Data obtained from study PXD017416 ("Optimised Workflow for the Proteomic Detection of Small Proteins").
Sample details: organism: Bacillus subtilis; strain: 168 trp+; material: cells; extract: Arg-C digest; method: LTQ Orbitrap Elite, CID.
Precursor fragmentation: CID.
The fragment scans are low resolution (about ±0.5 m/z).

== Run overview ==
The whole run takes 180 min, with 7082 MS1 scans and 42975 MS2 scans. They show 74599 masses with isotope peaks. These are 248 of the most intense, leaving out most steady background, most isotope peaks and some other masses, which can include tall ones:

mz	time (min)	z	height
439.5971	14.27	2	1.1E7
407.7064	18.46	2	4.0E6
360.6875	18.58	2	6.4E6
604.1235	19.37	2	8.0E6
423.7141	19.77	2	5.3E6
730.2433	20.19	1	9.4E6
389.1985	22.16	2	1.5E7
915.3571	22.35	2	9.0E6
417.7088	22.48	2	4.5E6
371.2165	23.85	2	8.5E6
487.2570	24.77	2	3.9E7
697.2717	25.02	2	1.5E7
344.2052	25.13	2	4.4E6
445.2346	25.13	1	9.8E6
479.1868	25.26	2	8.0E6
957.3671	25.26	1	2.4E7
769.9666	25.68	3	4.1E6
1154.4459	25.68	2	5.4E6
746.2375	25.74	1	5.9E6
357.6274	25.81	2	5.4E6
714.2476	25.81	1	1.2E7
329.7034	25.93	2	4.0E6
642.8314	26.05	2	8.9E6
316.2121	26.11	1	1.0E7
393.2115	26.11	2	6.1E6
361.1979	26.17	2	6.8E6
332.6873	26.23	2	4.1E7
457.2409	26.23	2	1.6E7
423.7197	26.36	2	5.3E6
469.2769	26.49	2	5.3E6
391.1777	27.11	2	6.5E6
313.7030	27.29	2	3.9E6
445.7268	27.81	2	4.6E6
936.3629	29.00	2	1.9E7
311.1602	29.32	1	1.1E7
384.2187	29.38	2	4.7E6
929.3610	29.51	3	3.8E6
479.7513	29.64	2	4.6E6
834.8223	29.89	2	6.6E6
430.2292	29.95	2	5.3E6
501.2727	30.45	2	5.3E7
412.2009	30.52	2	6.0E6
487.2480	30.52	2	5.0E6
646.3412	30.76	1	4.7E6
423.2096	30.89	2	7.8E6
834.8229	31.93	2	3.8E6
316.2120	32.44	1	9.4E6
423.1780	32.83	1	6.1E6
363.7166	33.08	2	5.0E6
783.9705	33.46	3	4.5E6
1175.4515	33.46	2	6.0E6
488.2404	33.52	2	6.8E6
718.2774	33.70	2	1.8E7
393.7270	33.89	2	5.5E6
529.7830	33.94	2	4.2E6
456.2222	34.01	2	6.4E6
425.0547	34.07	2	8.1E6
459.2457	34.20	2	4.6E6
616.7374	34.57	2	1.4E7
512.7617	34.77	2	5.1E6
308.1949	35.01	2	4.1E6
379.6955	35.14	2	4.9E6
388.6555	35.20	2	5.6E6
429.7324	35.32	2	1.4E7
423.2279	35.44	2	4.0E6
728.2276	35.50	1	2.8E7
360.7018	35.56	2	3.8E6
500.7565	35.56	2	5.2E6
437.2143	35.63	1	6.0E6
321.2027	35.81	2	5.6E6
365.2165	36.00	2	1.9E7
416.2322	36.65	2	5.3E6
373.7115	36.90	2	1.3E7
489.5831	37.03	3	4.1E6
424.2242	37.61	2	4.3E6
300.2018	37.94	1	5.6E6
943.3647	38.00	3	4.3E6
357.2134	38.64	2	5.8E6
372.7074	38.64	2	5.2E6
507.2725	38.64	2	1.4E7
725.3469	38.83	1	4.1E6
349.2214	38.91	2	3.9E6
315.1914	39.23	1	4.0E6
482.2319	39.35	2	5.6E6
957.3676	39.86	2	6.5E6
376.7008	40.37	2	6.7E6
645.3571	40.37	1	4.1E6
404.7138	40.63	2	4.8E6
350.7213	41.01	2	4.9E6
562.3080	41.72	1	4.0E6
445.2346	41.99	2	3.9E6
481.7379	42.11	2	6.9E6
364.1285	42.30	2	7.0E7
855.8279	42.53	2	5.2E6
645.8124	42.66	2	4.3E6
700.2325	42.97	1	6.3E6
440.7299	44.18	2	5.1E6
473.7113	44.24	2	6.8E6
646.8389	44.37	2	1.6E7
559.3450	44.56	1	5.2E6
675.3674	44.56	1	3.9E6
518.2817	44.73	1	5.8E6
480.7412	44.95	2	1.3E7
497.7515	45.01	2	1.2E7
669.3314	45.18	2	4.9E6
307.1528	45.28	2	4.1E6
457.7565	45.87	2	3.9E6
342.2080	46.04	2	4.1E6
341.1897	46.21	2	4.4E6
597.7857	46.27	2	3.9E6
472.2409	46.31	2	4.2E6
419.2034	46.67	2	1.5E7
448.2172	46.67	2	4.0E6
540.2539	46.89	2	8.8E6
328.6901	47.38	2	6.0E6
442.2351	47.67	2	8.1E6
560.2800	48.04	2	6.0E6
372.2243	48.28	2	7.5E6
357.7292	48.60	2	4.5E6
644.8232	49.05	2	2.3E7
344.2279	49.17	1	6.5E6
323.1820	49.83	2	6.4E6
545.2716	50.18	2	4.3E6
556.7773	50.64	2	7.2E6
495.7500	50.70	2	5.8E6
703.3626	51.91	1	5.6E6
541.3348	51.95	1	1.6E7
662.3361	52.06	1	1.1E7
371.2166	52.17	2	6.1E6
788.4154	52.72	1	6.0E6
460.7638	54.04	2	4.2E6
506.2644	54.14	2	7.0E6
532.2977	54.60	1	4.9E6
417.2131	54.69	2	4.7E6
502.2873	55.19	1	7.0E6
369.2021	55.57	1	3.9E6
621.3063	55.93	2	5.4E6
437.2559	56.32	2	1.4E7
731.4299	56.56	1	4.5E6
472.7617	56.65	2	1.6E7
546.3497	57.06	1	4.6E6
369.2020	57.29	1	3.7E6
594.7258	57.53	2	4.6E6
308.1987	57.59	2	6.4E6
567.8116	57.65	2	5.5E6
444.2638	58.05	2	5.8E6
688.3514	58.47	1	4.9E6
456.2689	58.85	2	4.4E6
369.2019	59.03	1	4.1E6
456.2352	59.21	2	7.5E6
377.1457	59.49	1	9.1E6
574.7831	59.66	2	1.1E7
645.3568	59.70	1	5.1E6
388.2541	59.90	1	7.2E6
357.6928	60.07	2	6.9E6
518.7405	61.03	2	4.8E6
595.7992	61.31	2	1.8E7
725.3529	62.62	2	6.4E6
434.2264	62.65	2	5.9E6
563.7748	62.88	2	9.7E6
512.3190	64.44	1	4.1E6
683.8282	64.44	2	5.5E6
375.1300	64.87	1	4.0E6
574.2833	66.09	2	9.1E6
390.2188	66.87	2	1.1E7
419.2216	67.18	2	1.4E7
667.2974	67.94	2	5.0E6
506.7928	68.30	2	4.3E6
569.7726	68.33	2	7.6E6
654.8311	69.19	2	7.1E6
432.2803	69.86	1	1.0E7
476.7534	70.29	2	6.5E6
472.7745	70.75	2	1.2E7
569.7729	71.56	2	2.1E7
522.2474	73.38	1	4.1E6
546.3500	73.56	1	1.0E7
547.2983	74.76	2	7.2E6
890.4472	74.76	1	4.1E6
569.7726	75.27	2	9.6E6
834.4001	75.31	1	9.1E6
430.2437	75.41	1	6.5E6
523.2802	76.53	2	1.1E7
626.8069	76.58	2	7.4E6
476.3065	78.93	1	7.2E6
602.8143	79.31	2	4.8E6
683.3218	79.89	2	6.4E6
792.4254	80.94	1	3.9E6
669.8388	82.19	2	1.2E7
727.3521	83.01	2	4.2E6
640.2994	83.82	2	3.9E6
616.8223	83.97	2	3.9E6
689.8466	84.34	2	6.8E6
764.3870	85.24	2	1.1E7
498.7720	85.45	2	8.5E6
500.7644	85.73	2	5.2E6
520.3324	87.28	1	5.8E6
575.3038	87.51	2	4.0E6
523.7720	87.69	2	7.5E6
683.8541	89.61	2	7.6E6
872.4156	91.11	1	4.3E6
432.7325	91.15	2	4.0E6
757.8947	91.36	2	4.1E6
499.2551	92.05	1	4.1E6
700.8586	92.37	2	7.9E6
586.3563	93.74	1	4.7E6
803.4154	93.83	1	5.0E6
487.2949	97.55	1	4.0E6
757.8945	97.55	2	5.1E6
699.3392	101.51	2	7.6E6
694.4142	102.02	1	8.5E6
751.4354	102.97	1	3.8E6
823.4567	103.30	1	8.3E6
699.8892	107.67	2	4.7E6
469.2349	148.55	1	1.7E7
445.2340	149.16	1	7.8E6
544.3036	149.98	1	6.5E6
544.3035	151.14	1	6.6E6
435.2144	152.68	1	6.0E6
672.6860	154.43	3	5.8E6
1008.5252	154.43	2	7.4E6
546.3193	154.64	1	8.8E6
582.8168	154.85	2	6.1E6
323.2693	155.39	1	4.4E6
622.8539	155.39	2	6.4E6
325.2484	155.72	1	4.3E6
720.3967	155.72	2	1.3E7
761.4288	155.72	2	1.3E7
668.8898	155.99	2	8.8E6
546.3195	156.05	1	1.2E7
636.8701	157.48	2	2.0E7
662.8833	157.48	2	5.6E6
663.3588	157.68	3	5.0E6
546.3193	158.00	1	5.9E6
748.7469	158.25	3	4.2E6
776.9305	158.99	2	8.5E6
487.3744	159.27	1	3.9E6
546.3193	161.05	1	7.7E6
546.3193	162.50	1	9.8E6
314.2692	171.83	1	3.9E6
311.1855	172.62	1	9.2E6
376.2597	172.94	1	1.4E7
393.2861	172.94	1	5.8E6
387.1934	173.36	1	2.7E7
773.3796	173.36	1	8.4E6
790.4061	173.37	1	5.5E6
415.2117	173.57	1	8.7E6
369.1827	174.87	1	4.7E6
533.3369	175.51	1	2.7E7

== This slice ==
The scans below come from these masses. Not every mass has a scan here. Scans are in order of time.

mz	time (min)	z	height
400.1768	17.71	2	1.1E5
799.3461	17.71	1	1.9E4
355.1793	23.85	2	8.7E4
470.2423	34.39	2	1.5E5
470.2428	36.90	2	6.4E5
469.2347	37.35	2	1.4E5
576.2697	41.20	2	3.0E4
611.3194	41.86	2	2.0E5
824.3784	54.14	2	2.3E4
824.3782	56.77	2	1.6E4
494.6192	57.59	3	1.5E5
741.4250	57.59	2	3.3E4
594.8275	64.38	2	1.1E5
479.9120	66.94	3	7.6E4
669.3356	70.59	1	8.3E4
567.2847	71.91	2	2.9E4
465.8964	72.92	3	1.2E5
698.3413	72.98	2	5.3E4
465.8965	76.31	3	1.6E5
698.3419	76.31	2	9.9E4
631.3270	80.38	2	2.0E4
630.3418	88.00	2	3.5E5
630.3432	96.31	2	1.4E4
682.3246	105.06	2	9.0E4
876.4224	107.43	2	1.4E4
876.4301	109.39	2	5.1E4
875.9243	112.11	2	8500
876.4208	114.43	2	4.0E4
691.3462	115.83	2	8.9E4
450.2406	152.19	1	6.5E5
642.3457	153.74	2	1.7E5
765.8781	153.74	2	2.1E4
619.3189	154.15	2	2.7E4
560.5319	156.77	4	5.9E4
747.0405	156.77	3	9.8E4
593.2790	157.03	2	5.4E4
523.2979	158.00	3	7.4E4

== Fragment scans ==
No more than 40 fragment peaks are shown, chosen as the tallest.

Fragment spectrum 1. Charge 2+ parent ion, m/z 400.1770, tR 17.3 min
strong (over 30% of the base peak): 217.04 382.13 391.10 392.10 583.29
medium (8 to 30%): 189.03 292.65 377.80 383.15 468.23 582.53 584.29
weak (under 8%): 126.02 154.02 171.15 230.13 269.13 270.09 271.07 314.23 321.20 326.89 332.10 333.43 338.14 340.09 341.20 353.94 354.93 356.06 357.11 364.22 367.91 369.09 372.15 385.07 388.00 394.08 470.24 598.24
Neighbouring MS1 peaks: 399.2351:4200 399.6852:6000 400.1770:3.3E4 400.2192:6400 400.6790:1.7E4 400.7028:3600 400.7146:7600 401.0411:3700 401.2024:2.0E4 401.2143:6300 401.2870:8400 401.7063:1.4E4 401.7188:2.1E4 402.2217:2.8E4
Peak annotations:
321.20  y3 +SSK
468.23  y4 +F
583.29  y5 +N(deam)
217.04  b2 +SE
332.10  b3 +N(deam)
189.03  a2
391.10  precursor-18^2
584.29  y5 13C
Matches: {"SEN(deam)FSSK": 0.95}

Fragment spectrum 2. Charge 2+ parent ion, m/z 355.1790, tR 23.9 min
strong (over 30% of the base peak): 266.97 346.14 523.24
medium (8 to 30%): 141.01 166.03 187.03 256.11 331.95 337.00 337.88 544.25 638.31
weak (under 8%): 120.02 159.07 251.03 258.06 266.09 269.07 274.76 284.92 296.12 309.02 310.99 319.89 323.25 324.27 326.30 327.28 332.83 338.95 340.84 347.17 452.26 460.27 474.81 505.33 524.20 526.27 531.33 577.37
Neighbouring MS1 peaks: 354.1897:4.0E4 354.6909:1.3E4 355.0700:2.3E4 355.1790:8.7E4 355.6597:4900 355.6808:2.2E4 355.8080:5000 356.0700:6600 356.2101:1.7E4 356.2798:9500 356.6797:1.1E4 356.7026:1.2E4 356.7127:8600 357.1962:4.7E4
Peak annotations:
166.03  y1 +F
266.97  y2 +T
452.26  y4 +KG
523.24  y5 +A
638.31  y6 +D
187.03  b2 +AD
258.06  b3 +A
544.25  b6 +KGT
505.33  y5-18
526.27  b6-18
159.07  a2
346.14  precursor-18^2
120.02  Imm-F
524.20  y5 13C
Matches: {"ADAKGTF": 0.99}

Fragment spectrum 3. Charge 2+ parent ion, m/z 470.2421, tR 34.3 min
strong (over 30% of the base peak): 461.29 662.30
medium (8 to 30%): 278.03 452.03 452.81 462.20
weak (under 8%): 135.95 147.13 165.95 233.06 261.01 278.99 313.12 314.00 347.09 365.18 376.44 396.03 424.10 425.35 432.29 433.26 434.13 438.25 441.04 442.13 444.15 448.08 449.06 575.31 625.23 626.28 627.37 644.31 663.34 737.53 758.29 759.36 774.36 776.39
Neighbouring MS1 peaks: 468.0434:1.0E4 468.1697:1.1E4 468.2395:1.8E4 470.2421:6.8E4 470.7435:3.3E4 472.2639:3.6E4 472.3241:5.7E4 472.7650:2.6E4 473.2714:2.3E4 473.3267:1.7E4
Peak annotations:
462.20  y4
575.31  y5 +I
662.30  y6 +S
278.03  b2 +YN
365.18  b3 +S
644.31  y6-18
758.29  y7-18
261.01  b2-17
461.29  precursor-18^2
663.34  y6 13C
Matches: {"YNSIDTVK": 0.99}

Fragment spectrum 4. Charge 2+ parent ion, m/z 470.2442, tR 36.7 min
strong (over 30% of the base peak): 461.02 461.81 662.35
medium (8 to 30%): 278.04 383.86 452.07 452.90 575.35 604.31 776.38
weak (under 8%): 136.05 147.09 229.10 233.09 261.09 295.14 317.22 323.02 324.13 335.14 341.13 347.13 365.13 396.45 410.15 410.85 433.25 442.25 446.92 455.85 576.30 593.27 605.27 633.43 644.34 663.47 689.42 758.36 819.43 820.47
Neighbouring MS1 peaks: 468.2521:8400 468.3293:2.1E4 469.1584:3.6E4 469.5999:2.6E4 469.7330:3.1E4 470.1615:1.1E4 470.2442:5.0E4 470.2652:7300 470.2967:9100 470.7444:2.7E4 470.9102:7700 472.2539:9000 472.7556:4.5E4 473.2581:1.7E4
The same precursor as scan 3, but 2 min later. Shared peaks include that scan's b2, b3, y5 and y6.
Peak annotations:
147.09  y1 +K
575.35  y5
662.35  y6 +S
776.38  y7 +N
278.04  b2 +YN
365.13  b3 +S
593.27  b5 +ID
229.10  y2-17
644.34  y6-18
758.36  y7-18
261.09  b2-17
461.02  precursor-18^2
663.47  y6 13C
Matches: {"YNSIDTVK": 0.99}

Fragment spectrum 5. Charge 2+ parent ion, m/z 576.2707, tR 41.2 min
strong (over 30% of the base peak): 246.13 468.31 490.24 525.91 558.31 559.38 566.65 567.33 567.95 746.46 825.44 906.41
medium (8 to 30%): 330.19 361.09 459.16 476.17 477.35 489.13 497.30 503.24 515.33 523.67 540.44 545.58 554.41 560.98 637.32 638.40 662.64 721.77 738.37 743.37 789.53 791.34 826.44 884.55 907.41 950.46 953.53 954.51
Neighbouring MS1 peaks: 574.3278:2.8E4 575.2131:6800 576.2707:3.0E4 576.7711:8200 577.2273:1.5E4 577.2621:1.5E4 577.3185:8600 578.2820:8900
Peak annotations:
246.13  y2 +AR
361.09  y3 +D
490.24  y4 +E
637.32  y5 +F
738.37  y6 +T
825.44  y7 +S
953.53  y8 +Q
477.35  y8^2
525.91  y9^2 +P
515.33  b5
791.34  b7 +FE
906.41  b8 +D
497.30  b5-18
567.33  precursor-18^2
638.40  y5 13C
826.44  y7 13C
907.41  b8 13C
954.51  y8 13C
Matches: {"TPQSTFEDAR": 0.99}

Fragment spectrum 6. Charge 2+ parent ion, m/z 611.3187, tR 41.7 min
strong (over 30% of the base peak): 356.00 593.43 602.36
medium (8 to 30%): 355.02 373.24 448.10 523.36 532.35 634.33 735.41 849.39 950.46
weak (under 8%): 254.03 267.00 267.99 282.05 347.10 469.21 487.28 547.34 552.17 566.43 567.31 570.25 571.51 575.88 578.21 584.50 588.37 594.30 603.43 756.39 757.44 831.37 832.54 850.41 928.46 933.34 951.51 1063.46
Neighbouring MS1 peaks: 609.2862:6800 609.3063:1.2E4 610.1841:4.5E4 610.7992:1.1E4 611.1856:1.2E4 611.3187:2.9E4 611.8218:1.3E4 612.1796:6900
Peak annotations:
347.10  y3 +AEK
448.10  y4 +T
547.34  y5 +V
634.33  y6 +S
735.41  y7 +T
849.39  y8 +N
950.46  y9 +T
1063.46  y10 +L
532.35  y10^2
575.88  y11^2 +S
373.24  b4
487.28  b5 +N
588.37  b6 +T
831.37  y8-18
933.34  y9-17
523.36  y10-18^2
469.21  b5-18
570.25  b6-18
756.39  b8-18
928.46  b10-18
602.36  precursor-18^2
850.41  y8 13C
951.51  y9 13C
Matches: {"ASLTNTSVTAEK": 0.99}

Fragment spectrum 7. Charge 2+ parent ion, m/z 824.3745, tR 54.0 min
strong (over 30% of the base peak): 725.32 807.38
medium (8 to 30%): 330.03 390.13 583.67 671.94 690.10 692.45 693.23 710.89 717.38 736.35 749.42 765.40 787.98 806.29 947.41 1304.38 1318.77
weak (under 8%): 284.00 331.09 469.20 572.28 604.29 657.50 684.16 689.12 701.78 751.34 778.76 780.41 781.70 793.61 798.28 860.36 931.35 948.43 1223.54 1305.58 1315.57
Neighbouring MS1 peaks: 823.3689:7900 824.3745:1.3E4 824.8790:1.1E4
Peak annotations:
390.13  y4
604.29  y6 +TL
717.38  y7 +L
947.41  y9 +DD
1304.38  y12 +NNE
572.28  b7
931.35  b10 +EDD
1315.57  b14
684.16  b8-17
798.28  b9-18
948.43  y9 13C
Matches: {"AGGGTNNEDDLTLGGKE": 0.99}

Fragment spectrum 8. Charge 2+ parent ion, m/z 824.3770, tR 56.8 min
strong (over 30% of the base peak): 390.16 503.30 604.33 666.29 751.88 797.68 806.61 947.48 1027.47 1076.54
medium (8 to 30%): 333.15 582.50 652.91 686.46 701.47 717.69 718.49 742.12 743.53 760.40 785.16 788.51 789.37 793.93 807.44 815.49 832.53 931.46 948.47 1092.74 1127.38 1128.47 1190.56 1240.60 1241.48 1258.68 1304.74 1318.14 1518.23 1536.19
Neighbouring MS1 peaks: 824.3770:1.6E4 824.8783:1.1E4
Same precursor as scan 7, but 3 min later. The peaks in common include scan 7's b10, y4, y6, y9 and y12.
Peak annotations:
333.15  y3 +GKE
390.16  y4 +G
503.30  y5 +L
604.33  y6 +T
832.53  y8 +DL
947.48  y9 +D
1076.54  y10 +E
1190.56  y11 +N
1304.74  y12 +N
652.91  y12^2
760.40  y15^2 +GGT
931.46  b10
1258.68  b13 +LTL
1240.60  b13-18
1241.48  b13-17
948.47  y9 13C
Matches: {"AGGGTNNEDDLTLGGKE": 0.99}

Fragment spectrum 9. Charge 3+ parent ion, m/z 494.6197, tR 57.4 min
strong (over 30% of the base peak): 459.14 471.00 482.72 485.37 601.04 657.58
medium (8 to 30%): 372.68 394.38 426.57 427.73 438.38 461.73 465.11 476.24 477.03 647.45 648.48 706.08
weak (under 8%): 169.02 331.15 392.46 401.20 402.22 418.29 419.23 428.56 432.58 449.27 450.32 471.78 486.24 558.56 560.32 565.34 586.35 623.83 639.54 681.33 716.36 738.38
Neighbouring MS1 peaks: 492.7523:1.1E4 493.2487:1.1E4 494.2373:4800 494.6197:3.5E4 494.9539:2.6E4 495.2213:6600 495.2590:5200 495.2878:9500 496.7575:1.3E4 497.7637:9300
Peak annotations:
331.15  y3 +VGR
402.22  y4 +A
459.14  y5 +G
560.32  y6 +T
647.45  y7 +S
372.68  y8^2 +P
565.34  y12^2
601.04  y13^2 +A
657.58  y14^2 +I
706.08  y15^2 +P
471.00  y15^3
169.02  b2 +AP
681.33  b7
738.38  b8 +G
418.29  b9^2 +P
461.73  b10^2 +S
648.48  y14-18^2
465.11  y15-18^3
Matches: {"APIAKVTGPSTGAVGR": 0.99}

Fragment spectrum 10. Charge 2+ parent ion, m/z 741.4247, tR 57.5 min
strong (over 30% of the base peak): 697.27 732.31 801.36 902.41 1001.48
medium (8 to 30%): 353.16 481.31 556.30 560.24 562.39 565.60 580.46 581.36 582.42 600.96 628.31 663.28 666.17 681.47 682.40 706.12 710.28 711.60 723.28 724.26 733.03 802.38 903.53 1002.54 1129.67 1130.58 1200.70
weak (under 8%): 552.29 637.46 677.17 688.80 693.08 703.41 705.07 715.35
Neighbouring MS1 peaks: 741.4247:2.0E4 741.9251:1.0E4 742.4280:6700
Same neutral mass as scan 9, in a different charge state and at about the same time. The peaks in common include scan 9's b7, y6, y12^2, y13^2 and y15^2.
Peak annotations:
560.24  y6
801.36  y9 +GPS
902.41  y10 +T
1001.48  y11 +V
1129.67  y12 +K
565.60  y12^2
1200.70  y13 +A
600.96  y13^2
706.12  y15^2 +PI
353.16  b4
481.31  b5 +K
580.46  b6 +V
681.47  b7 +T
562.39  b6-18
663.28  b7-18
552.29  a6
732.31  precursor-18^2
682.40  b7 13C
802.38  y9 13C
903.53  y10 13C
1002.54  y11 13C
1130.58  y12 13C
Matches: {"APIAKVTGPSTGAVGR": 0.90}

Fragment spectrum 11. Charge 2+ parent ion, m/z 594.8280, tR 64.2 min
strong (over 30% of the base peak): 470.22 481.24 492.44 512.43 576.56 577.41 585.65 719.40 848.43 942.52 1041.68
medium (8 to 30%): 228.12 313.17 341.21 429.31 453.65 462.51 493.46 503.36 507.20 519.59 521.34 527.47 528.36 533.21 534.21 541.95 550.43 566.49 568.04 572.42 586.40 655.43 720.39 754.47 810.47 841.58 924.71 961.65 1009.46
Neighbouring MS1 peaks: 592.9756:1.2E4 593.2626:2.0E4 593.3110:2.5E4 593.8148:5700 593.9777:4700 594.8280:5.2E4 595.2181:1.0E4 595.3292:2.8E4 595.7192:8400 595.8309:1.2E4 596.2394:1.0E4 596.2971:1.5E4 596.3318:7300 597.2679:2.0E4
Peak annotations:
719.40  y7
848.43  y8 +E
961.65  y9 +I
481.24  y9^2
228.12  b3 +AGV
341.21  b4 +I
470.22  b5 +E
655.43  b7 +GK
754.47  b8 +V
841.58  b9 +S
942.52  b10 +T
1041.68  b11 +V
521.34  b11^2
550.43  y11-18^2
313.17  a4
585.65  precursor-18^2
720.39  y7 13C
Matches: {"AGVIEGKVSTVE": 0.99}

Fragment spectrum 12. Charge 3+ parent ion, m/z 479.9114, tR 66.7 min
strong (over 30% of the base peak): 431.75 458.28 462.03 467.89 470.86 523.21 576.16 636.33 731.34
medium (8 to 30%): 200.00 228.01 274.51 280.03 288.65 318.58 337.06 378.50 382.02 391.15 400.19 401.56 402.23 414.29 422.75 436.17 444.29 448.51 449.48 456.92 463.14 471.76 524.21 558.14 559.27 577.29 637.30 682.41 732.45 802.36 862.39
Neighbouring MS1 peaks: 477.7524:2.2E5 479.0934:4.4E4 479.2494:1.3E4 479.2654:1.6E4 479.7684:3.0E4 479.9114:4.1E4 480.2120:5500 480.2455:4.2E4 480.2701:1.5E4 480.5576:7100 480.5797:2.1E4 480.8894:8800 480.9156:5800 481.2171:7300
Peak annotations:
436.17  y4
523.21  y5 +S
636.33  y6 +I
318.58  y6^2
862.39  y8 +PE
431.75  y8^2
576.16  b5
288.65  b5^2
337.06  b6^2 +P
802.36  b7 +E
401.56  b7^2
458.28  b8^2 +I
558.14  b5-18
524.21  y5 13C
577.29  b5 13C
637.30  y6 13C
Matches: {"GKNEFPEISTTSK": 0.85, "something unlisted": 0.15}

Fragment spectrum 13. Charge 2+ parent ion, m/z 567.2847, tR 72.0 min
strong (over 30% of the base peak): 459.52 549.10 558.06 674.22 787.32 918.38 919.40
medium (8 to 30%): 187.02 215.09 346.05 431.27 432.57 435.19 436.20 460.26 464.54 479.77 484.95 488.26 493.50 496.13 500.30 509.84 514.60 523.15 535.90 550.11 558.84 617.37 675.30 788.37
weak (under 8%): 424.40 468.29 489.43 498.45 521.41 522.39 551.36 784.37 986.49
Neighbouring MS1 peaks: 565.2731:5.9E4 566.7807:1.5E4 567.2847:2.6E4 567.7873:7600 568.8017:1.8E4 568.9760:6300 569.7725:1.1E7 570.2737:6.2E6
Peak annotations:
488.26  y4
674.22  y6 +GE
787.32  y7 +I
918.38  y8 +M
459.52  y8^2
215.09  b2 +TI
346.05  b3 +M
986.49  b9
187.02  a2
431.27  a4
558.06  precursor-18^2
675.30  y6 13C
788.37  y7 13C
919.40  y8 13C
Matches: {"TIMIGEPDEK with an M+1 precursor": 0.99}

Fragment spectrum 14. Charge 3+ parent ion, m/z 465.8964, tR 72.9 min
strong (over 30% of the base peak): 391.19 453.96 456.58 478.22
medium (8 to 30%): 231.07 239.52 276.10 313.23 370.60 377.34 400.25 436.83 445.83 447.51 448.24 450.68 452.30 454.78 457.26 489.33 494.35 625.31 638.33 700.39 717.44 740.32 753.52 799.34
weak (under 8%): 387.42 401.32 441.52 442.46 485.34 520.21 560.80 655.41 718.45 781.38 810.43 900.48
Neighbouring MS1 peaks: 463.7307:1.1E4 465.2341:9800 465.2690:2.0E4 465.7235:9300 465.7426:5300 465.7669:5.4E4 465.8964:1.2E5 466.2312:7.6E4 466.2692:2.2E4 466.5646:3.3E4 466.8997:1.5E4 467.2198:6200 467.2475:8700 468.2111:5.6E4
Peak annotations:
276.10  y2 +TR
391.19  y3 +D
478.22  y4 +S
239.52  y4^2
625.31  y5 +F
313.23  y5^2
740.32  y6 +D
370.60  y6^2
520.21  y9^2 +LGE
452.30  b4-18
638.33  b6-18
377.34  b7-18^2
900.48  b8-18
450.68  b8-18^2
494.35  b9-18^2
Matches: {"EKVLGEDFSDTR": 0.99}

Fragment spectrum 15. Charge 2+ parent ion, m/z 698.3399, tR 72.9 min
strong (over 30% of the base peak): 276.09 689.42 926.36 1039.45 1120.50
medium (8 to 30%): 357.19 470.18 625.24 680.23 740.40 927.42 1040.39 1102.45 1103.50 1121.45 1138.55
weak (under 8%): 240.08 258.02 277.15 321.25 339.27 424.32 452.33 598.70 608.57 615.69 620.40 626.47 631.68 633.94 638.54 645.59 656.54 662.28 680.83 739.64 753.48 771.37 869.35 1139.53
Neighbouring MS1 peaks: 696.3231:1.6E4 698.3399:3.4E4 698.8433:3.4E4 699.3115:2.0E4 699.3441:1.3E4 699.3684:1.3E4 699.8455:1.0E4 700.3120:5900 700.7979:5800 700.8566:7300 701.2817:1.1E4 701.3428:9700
The same neutral mass as scan 14, in a different charge state and at about the same time. Shared peaks include scan 14's y2, y5 and y6.
Peak annotations:
276.09  y2 +TR
625.24  y5 +FSD
740.40  y6 +D
869.35  y7 +E
926.36  y8 +G
1039.45  y9 +L
1138.55  y10 +V
633.94  y11^2 +K
357.19  b3 +EKV
470.18  b4 +L
771.37  b7 +GED
1120.50  b10 +FSD
240.08  b2-18
339.27  b3-18
452.33  b4-18
753.48  b7-18
1102.45  b10-18
689.42  precursor-18^2
927.42  y8 13C
1040.39  y9 13C
1139.53  y10 13C
Matches: {"EKVLGEDFSDTR": 0.99}

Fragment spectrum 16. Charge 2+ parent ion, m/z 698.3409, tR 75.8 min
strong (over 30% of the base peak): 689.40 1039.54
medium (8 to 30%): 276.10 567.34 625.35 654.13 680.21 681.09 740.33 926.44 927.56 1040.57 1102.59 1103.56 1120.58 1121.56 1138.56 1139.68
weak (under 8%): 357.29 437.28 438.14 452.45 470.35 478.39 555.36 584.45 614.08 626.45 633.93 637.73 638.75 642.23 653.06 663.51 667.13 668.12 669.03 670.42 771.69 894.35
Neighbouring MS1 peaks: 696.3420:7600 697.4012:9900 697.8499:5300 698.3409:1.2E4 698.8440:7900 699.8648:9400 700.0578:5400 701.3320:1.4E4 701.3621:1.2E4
The same neutral mass as scan 14, in a different charge state, but 3 min later. Shared peaks include scan 14's y2, y4, y5 and y6.
Peak annotations:
276.10  y2 +TR
478.39  y4 +SD
625.35  y5 +F
740.33  y6 +D
926.44  y8 +GE
1039.54  y9 +L
1138.56  y10 +V
633.93  y11^2 +K
357.29  b3 +EKV
470.35  b4 +L
1120.58  b10
452.45  b4-18
1102.59  b10-18
689.40  precursor-18^2
626.45  y5 13C
927.56  y8 13C
1040.57  y9 13C
1139.68  y10 13C
Matches: {"EKVLGEDFSDTR": 0.99}

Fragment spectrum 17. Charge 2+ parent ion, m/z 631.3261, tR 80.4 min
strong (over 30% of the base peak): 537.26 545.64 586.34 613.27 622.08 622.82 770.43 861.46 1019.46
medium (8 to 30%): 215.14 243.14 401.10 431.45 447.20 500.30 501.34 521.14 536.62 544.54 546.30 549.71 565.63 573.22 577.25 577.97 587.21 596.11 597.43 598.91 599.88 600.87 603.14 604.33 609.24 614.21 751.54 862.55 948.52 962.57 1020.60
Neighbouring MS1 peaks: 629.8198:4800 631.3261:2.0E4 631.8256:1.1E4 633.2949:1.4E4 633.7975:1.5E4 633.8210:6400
Peak annotations:
537.26  y5
861.46  y8 +PVQ
431.45  y8^2
948.52  y9 +S
1019.46  y10 +A
243.14  b2 +LE
401.10  b4 +AS
597.43  b6 +PV
215.14  a2
622.08  precursor-18^2
862.55  y8 13C
1020.60  y10 13C
Matches: {"LEASPVQGFDAK": 0.70, "something unlisted": 0.30}

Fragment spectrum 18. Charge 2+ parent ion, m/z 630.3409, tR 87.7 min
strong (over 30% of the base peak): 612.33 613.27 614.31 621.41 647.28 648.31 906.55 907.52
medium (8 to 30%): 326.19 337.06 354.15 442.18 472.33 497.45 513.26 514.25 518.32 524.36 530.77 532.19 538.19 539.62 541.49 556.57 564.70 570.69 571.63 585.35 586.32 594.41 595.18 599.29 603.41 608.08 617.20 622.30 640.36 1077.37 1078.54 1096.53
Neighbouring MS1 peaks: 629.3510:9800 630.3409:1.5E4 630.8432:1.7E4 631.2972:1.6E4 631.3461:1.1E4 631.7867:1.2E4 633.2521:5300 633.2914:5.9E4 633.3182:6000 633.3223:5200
Peak annotations:
613.27  y7
906.55  y10 +PPV
354.15  b4
647.28  b7 +PPV
442.18  y5-17
538.19  y6-18
337.06  b4-17
326.19  a4
621.41  precursor-18^2
614.31  y7 13C
Matches: {"ANPAPPVGPALGQA": 0.55, "something unlisted": 0.45}

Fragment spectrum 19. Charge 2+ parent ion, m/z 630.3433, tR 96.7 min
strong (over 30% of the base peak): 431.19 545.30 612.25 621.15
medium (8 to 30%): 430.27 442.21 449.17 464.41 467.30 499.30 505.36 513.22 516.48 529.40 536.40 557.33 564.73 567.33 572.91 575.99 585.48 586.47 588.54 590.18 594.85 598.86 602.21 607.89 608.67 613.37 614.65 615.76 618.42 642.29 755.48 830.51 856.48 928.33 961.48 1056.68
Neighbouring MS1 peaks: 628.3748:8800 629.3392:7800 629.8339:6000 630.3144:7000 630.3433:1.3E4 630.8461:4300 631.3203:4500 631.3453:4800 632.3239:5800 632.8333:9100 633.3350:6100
Peak annotations:
505.36  y5
618.42  y6 +I
961.48  y9 +DEV
545.30  y10^2 +Q
594.85  y11^2 +V
642.29  b6
755.48  b7 +I
856.48  b8 +T
1056.68  b10 +SL
621.15  precursor-18^2
Matches: {"AVQDEVITSLGK": 0.99}

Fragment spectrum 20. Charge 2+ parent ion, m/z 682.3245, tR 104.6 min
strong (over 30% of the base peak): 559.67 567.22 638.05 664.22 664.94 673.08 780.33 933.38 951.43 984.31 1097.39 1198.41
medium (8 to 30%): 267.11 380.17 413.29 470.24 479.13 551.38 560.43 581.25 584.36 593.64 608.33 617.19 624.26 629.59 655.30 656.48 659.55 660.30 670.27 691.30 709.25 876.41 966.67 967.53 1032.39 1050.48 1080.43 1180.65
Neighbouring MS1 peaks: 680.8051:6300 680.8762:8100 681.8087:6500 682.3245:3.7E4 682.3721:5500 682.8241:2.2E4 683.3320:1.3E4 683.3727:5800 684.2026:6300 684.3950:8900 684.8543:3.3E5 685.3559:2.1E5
Peak annotations:
267.11  y2 +TM(ox)
380.17  y3 +L
479.13  y4 +V
709.25  y6 +DD
780.33  y7 +A
951.43  y9 +GN
1050.48  y10 +V
413.29  b4
470.24  b5 +G
584.36  b6 +N
655.30  b7 +A
984.31  b10 +DDV
1097.39  b11 +L
691.30  y6-18
876.41  y8-18
1032.39  y10-18
567.22  b6-17
1080.43  b11-17
1180.65  b12-18
673.08  precursor-18^2
656.48  b7 13C
Matches: {"ALEVGNADDVLTM(ox)": 0.99}

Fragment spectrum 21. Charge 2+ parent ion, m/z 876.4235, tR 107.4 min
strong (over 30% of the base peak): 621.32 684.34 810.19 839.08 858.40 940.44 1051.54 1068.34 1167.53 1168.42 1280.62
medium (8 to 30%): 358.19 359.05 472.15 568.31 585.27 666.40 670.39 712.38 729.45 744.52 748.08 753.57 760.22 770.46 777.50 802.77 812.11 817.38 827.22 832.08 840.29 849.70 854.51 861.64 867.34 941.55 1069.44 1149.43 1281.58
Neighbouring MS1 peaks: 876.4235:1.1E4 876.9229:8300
Peak annotations:
940.44  y8
1068.34  y9 +Q
1167.53  y10 +V
1280.62  y11 +I
359.05  b3 +NN(deam)E
472.15  b4 +L
585.27  b5 +I
684.34  b6 +V
1149.43  y10-18
568.31  b5-17
666.40  b6-18
867.34  precursor-18^2
941.55  y8 13C
1069.44  y9 13C
1168.42  y10 13C
1281.58  y11 13C
Matches: {"NN(deam)ELIVQTDDLYGEK": 0.55, "N(deam)NELIVQTDDLYGEK": 0.30, "something unlisted": 0.15}
These differ only in where the modification sits.

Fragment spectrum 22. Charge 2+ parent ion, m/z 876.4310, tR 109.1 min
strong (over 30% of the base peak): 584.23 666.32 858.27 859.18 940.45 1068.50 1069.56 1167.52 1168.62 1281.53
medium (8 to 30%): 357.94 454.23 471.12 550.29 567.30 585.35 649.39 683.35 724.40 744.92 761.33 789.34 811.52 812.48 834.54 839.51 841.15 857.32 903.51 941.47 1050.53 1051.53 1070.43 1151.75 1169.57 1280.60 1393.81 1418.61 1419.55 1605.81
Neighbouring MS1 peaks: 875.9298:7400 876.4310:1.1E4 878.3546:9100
Peak annotations:
724.40  y6
839.51  y7 +D
940.45  y8 +T
1068.50  y9 +Q
1167.52  y10 +V
1280.60  y11 +I
1393.81  y12 +L
357.94  b3 +NNE
471.12  b4 +L
584.23  b5 +I
683.35  b6 +V
811.52  b7 +Q
1418.61  b12
1050.53  y9-18
454.23  b4-17
567.30  b5-17
666.32  b6-17
585.35  b5 13C
941.47  y8 13C
1168.62  y10 13C
Matches: {"NNELIVQTDDLYGEK with an M+1 precursor": 0.99}

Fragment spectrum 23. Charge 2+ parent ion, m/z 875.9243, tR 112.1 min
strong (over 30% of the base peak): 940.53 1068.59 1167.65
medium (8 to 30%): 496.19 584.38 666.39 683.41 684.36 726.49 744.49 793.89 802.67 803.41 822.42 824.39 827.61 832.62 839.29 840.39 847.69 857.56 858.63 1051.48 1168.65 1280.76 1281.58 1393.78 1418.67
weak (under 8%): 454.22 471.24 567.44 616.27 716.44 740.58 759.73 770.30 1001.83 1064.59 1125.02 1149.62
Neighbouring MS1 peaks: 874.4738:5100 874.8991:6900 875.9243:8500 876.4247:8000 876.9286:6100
Peak annotations:
496.19  y4
940.53  y8
1068.59  y9 +Q
1167.65  y10 +V
1280.76  y11 +I
1393.78  y12 +L
471.24  b4
584.38  b5 +I
683.41  b6 +V
1418.67  b12
822.42  y7-17
1051.48  y9-17
1149.62  y10-18
454.22  b4-17
567.44  b5-17
666.39  b6-17
1168.65  y10 13C
1281.58  y11 13C
Matches: {"NNELIVQTDDLYGEK": 0.99}

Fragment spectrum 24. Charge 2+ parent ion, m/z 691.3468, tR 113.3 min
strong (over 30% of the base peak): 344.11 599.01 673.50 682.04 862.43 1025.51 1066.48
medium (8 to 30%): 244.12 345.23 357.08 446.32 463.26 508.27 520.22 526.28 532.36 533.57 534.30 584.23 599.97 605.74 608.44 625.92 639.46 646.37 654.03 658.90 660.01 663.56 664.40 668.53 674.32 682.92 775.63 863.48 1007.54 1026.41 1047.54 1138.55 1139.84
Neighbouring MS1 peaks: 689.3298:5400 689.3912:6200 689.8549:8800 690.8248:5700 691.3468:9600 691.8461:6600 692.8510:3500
Peak annotations:
446.32  y4
646.37  y6 +IS
862.43  y8 +SE
1025.51  y9 +Y
1138.55  y10 +I
244.12  b2 +NE
357.08  b3 +I
520.22  b4 +Y
1047.54  b9-18
682.04  precursor-18^2
863.48  y8 13C
1026.41  y9 13C
Matches: {"NEIYSEISEVAK": 0.99}

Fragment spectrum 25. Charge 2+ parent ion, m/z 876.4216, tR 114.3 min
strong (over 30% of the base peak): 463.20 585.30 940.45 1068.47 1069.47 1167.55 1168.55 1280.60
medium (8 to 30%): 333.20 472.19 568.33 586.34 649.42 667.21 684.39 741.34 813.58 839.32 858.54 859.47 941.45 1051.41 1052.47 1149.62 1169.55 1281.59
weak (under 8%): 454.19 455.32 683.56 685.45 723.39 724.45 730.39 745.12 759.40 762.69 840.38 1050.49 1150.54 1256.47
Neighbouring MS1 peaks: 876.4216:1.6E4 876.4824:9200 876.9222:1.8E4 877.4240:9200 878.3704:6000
Compared with scan 23, this peptide measures about 0.99 Da heavier. Recurring here: that scan's y8, y9, y10 and y11.
Peak annotations:
333.20  y3 +GEK
839.32  y7
940.45  y8 +T
1068.47  y9 +Q
1167.55  y10 +V
1280.60  y11 +I
472.19  b4
585.30  b5 +I
684.39  b6 +V
1256.47  b11
1050.49  y9-18
1051.41  y9-17
1149.62  y10-18
454.19  b4-18
455.32  b4-17
568.33  b5-17
667.21  b6-17
586.34  b5 13C
685.45  b6 13C
840.38  y7 13C
941.45  y8 13C
1052.47  y9-17 13C
1069.47  y9 13C
1168.55  y10 13C
1281.59  y11 13C
Matches: {"NN(deam)ELIVQTDDLYGEK": 0.80, "N(deam)NELIVQTDDLYGEK": 0.10}
These differ only in where the modification sits.

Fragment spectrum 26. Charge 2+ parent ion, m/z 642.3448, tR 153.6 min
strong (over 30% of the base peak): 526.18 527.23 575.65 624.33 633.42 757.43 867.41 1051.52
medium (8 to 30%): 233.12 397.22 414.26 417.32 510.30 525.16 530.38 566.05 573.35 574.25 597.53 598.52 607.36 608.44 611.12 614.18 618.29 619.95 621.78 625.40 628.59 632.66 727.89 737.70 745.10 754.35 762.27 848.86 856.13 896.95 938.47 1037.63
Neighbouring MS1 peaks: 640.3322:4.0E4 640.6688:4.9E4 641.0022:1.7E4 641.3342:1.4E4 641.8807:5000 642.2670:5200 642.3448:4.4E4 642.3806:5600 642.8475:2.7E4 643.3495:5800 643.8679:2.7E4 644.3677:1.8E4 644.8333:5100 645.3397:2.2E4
Peak annotations:
233.12  y2 +VD
417.32  y4 +AL
530.38  y5 +I
757.43  y7 +NL
414.26  b4
754.35  b7 +LNL
867.41  b8 +I
938.47  b9 +A
1051.52  b10 +L
397.22  b4-17
510.30  b5-17
633.42  precursor-18^2
Matches: {"DSPNLNLIALVD": 0.99}

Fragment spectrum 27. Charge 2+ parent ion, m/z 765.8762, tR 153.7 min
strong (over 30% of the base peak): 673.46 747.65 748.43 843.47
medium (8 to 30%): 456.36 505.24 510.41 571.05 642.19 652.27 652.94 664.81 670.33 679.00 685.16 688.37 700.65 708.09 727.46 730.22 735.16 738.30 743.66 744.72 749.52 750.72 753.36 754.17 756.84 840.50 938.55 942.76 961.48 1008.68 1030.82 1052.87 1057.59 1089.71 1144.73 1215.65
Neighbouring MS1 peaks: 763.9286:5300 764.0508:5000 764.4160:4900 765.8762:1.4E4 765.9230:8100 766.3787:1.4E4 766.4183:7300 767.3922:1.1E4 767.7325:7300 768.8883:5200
Peak annotations:
510.41  y4
673.46  y5 +Y
843.47  y7 +GI
942.76  y8 +V
1057.59  y9 +D
1144.73  y10 +S
1215.65  y11 +A
688.37  b6
456.36  b4-18
670.33  b6-18
727.46  b7-18
840.50  b8-18
756.84  precursor-18^2
Matches: {"EWASDVGIYYLSK": 0.99}

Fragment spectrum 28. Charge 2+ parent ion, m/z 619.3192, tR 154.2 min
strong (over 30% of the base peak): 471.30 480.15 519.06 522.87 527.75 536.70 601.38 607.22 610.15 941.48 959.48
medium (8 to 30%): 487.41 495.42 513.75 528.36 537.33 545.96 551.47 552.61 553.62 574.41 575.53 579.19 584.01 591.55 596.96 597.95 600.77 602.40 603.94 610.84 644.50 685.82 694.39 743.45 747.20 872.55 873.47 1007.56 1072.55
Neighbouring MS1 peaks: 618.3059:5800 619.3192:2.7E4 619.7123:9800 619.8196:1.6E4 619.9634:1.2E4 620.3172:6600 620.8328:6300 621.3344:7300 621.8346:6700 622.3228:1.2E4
Peak annotations:
1007.56  y9
743.45  b7
872.55  b8 +E
959.48  b9 +S
1072.55  b10 +I
941.48  b9-18
495.42  y9-18^2 or y4
610.15  precursor-18^2
873.47  b8 13C
Matches: {"TEVKDAVESIF": 0.99}

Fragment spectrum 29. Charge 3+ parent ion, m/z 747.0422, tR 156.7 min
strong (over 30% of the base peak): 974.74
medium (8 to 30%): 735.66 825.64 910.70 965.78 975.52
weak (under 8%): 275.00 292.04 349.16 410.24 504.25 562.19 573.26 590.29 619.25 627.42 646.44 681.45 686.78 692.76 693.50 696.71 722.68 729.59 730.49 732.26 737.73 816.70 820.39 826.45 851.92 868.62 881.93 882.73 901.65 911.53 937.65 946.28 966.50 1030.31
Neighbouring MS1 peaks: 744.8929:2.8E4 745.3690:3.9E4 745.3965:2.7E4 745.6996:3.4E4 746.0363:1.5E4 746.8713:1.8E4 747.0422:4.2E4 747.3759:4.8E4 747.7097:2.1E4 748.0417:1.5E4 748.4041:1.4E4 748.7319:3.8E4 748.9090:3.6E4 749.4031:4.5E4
Peak annotations:
504.25  y4
825.64  y14^2
881.93  y15^2 +I
910.70  y16^2 +G
946.28  y17^2 +A
974.74  y18^2 +G
292.04  b2 +YQ
590.29  b6
868.62  b16^2
901.65  y16-18^2
965.78  b18^2 or y18-18^2
Matches: {"YQGAGIPLVSDDYLKDHGYK": 0.90}

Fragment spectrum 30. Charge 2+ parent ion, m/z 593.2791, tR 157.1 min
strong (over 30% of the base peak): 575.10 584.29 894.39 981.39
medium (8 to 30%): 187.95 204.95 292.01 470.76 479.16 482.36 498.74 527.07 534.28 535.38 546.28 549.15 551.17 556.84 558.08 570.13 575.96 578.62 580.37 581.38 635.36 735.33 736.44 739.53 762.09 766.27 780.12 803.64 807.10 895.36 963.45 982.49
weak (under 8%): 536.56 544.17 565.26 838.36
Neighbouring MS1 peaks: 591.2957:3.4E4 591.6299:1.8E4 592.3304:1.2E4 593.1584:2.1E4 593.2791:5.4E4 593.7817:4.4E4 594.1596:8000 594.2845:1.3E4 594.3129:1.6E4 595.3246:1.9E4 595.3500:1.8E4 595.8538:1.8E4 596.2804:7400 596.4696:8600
Peak annotations:
204.95  y1 +W
292.01  y2 +S
551.17  y4 +MQ
838.36  y6 +WT
534.28  b4
635.36  b5 +T
766.27  b6 +M
894.39  b7 +Q
981.39  b8 +S
963.45  b8-18
584.29  precursor-18^2
895.36  b7 13C
982.49  b8 13C
Matches: {"IPHWTMQSW": 0.99}

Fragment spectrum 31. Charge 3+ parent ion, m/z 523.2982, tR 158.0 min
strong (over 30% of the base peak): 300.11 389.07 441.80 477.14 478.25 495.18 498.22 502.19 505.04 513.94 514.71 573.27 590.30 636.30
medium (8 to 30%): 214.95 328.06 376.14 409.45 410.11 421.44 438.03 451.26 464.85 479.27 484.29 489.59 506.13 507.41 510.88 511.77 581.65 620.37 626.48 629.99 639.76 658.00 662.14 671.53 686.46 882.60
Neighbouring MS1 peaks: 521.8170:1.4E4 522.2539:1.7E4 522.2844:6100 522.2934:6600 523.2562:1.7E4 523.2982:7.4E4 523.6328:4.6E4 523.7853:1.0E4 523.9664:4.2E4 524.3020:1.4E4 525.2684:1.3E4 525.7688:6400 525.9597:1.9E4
Peak annotations:
389.07  y3 +VDR
502.19  y4 +L
573.27  y5 +A
686.46  y6 +I
513.94  y9^2 +LNL
214.95  b4^2
328.06  b6^2 +NL
882.60  b8 +NL
441.80  b8^2
498.22  b9^2 +I
590.30  b11^2 +AL
639.76  b12^2 +V
484.29  y4-18
410.11  b4-18
376.14  b7-18^2
Matches: {"KDSPNLNLIALVDR": 0.99}

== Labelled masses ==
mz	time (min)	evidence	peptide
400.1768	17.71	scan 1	SEN(deam)FSSK
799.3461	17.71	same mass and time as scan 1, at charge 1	SEN(deam)FSSK
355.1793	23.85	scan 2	ADAKGTF
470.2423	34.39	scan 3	YNSIDTVK
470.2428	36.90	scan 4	YNSIDTVK
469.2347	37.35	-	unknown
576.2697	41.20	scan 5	TPQSTFEDAR
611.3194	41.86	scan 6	ASLTNTSVTAEK
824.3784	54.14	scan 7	AGGGTNNEDDLTLGGKE
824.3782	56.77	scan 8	AGGGTNNEDDLTLGGKE
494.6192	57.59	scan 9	APIAKVTGPSTGAVGR
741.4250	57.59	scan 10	APIAKVTGPSTGAVGR
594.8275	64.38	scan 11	AGVIEGKVSTVE
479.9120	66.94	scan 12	GKNEFPEISTTSK
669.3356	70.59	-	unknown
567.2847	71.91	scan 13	TIMIGEPDEK with an M+1 precursor
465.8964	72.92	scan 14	EKVLGEDFSDTR
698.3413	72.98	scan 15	EKVLGEDFSDTR
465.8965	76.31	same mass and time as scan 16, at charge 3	EKVLGEDFSDTR
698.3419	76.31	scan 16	EKVLGEDFSDTR
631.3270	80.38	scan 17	LEASPVQGFDAK (uncertain)
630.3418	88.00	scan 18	ANPAPPVGPALGQA (uncertain)
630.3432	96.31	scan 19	AVQDEVITSLGK
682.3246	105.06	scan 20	ALEVGNADDVLTM(ox)
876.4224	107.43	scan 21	NN(deam)ELIVQTDDLYGEK (site uncertain)
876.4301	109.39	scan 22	NNELIVQTDDLYGEK with an M+1 precursor
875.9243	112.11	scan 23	NNELIVQTDDLYGEK
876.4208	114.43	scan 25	NN(deam)ELIVQTDDLYGEK (site uncertain)
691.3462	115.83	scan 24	NEIYSEISEVAK
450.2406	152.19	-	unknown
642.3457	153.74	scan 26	DSPNLNLIALVD
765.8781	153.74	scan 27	EWASDVGIYYLSK
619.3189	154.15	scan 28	TEVKDAVESIF
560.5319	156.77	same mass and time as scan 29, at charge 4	YQGAGIPLVSDDYLKDHGYK
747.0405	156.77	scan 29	YQGAGIPLVSDDYLKDHGYK
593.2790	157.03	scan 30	IPHWTMQSW
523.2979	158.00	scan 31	KDSPNLNLIALVDR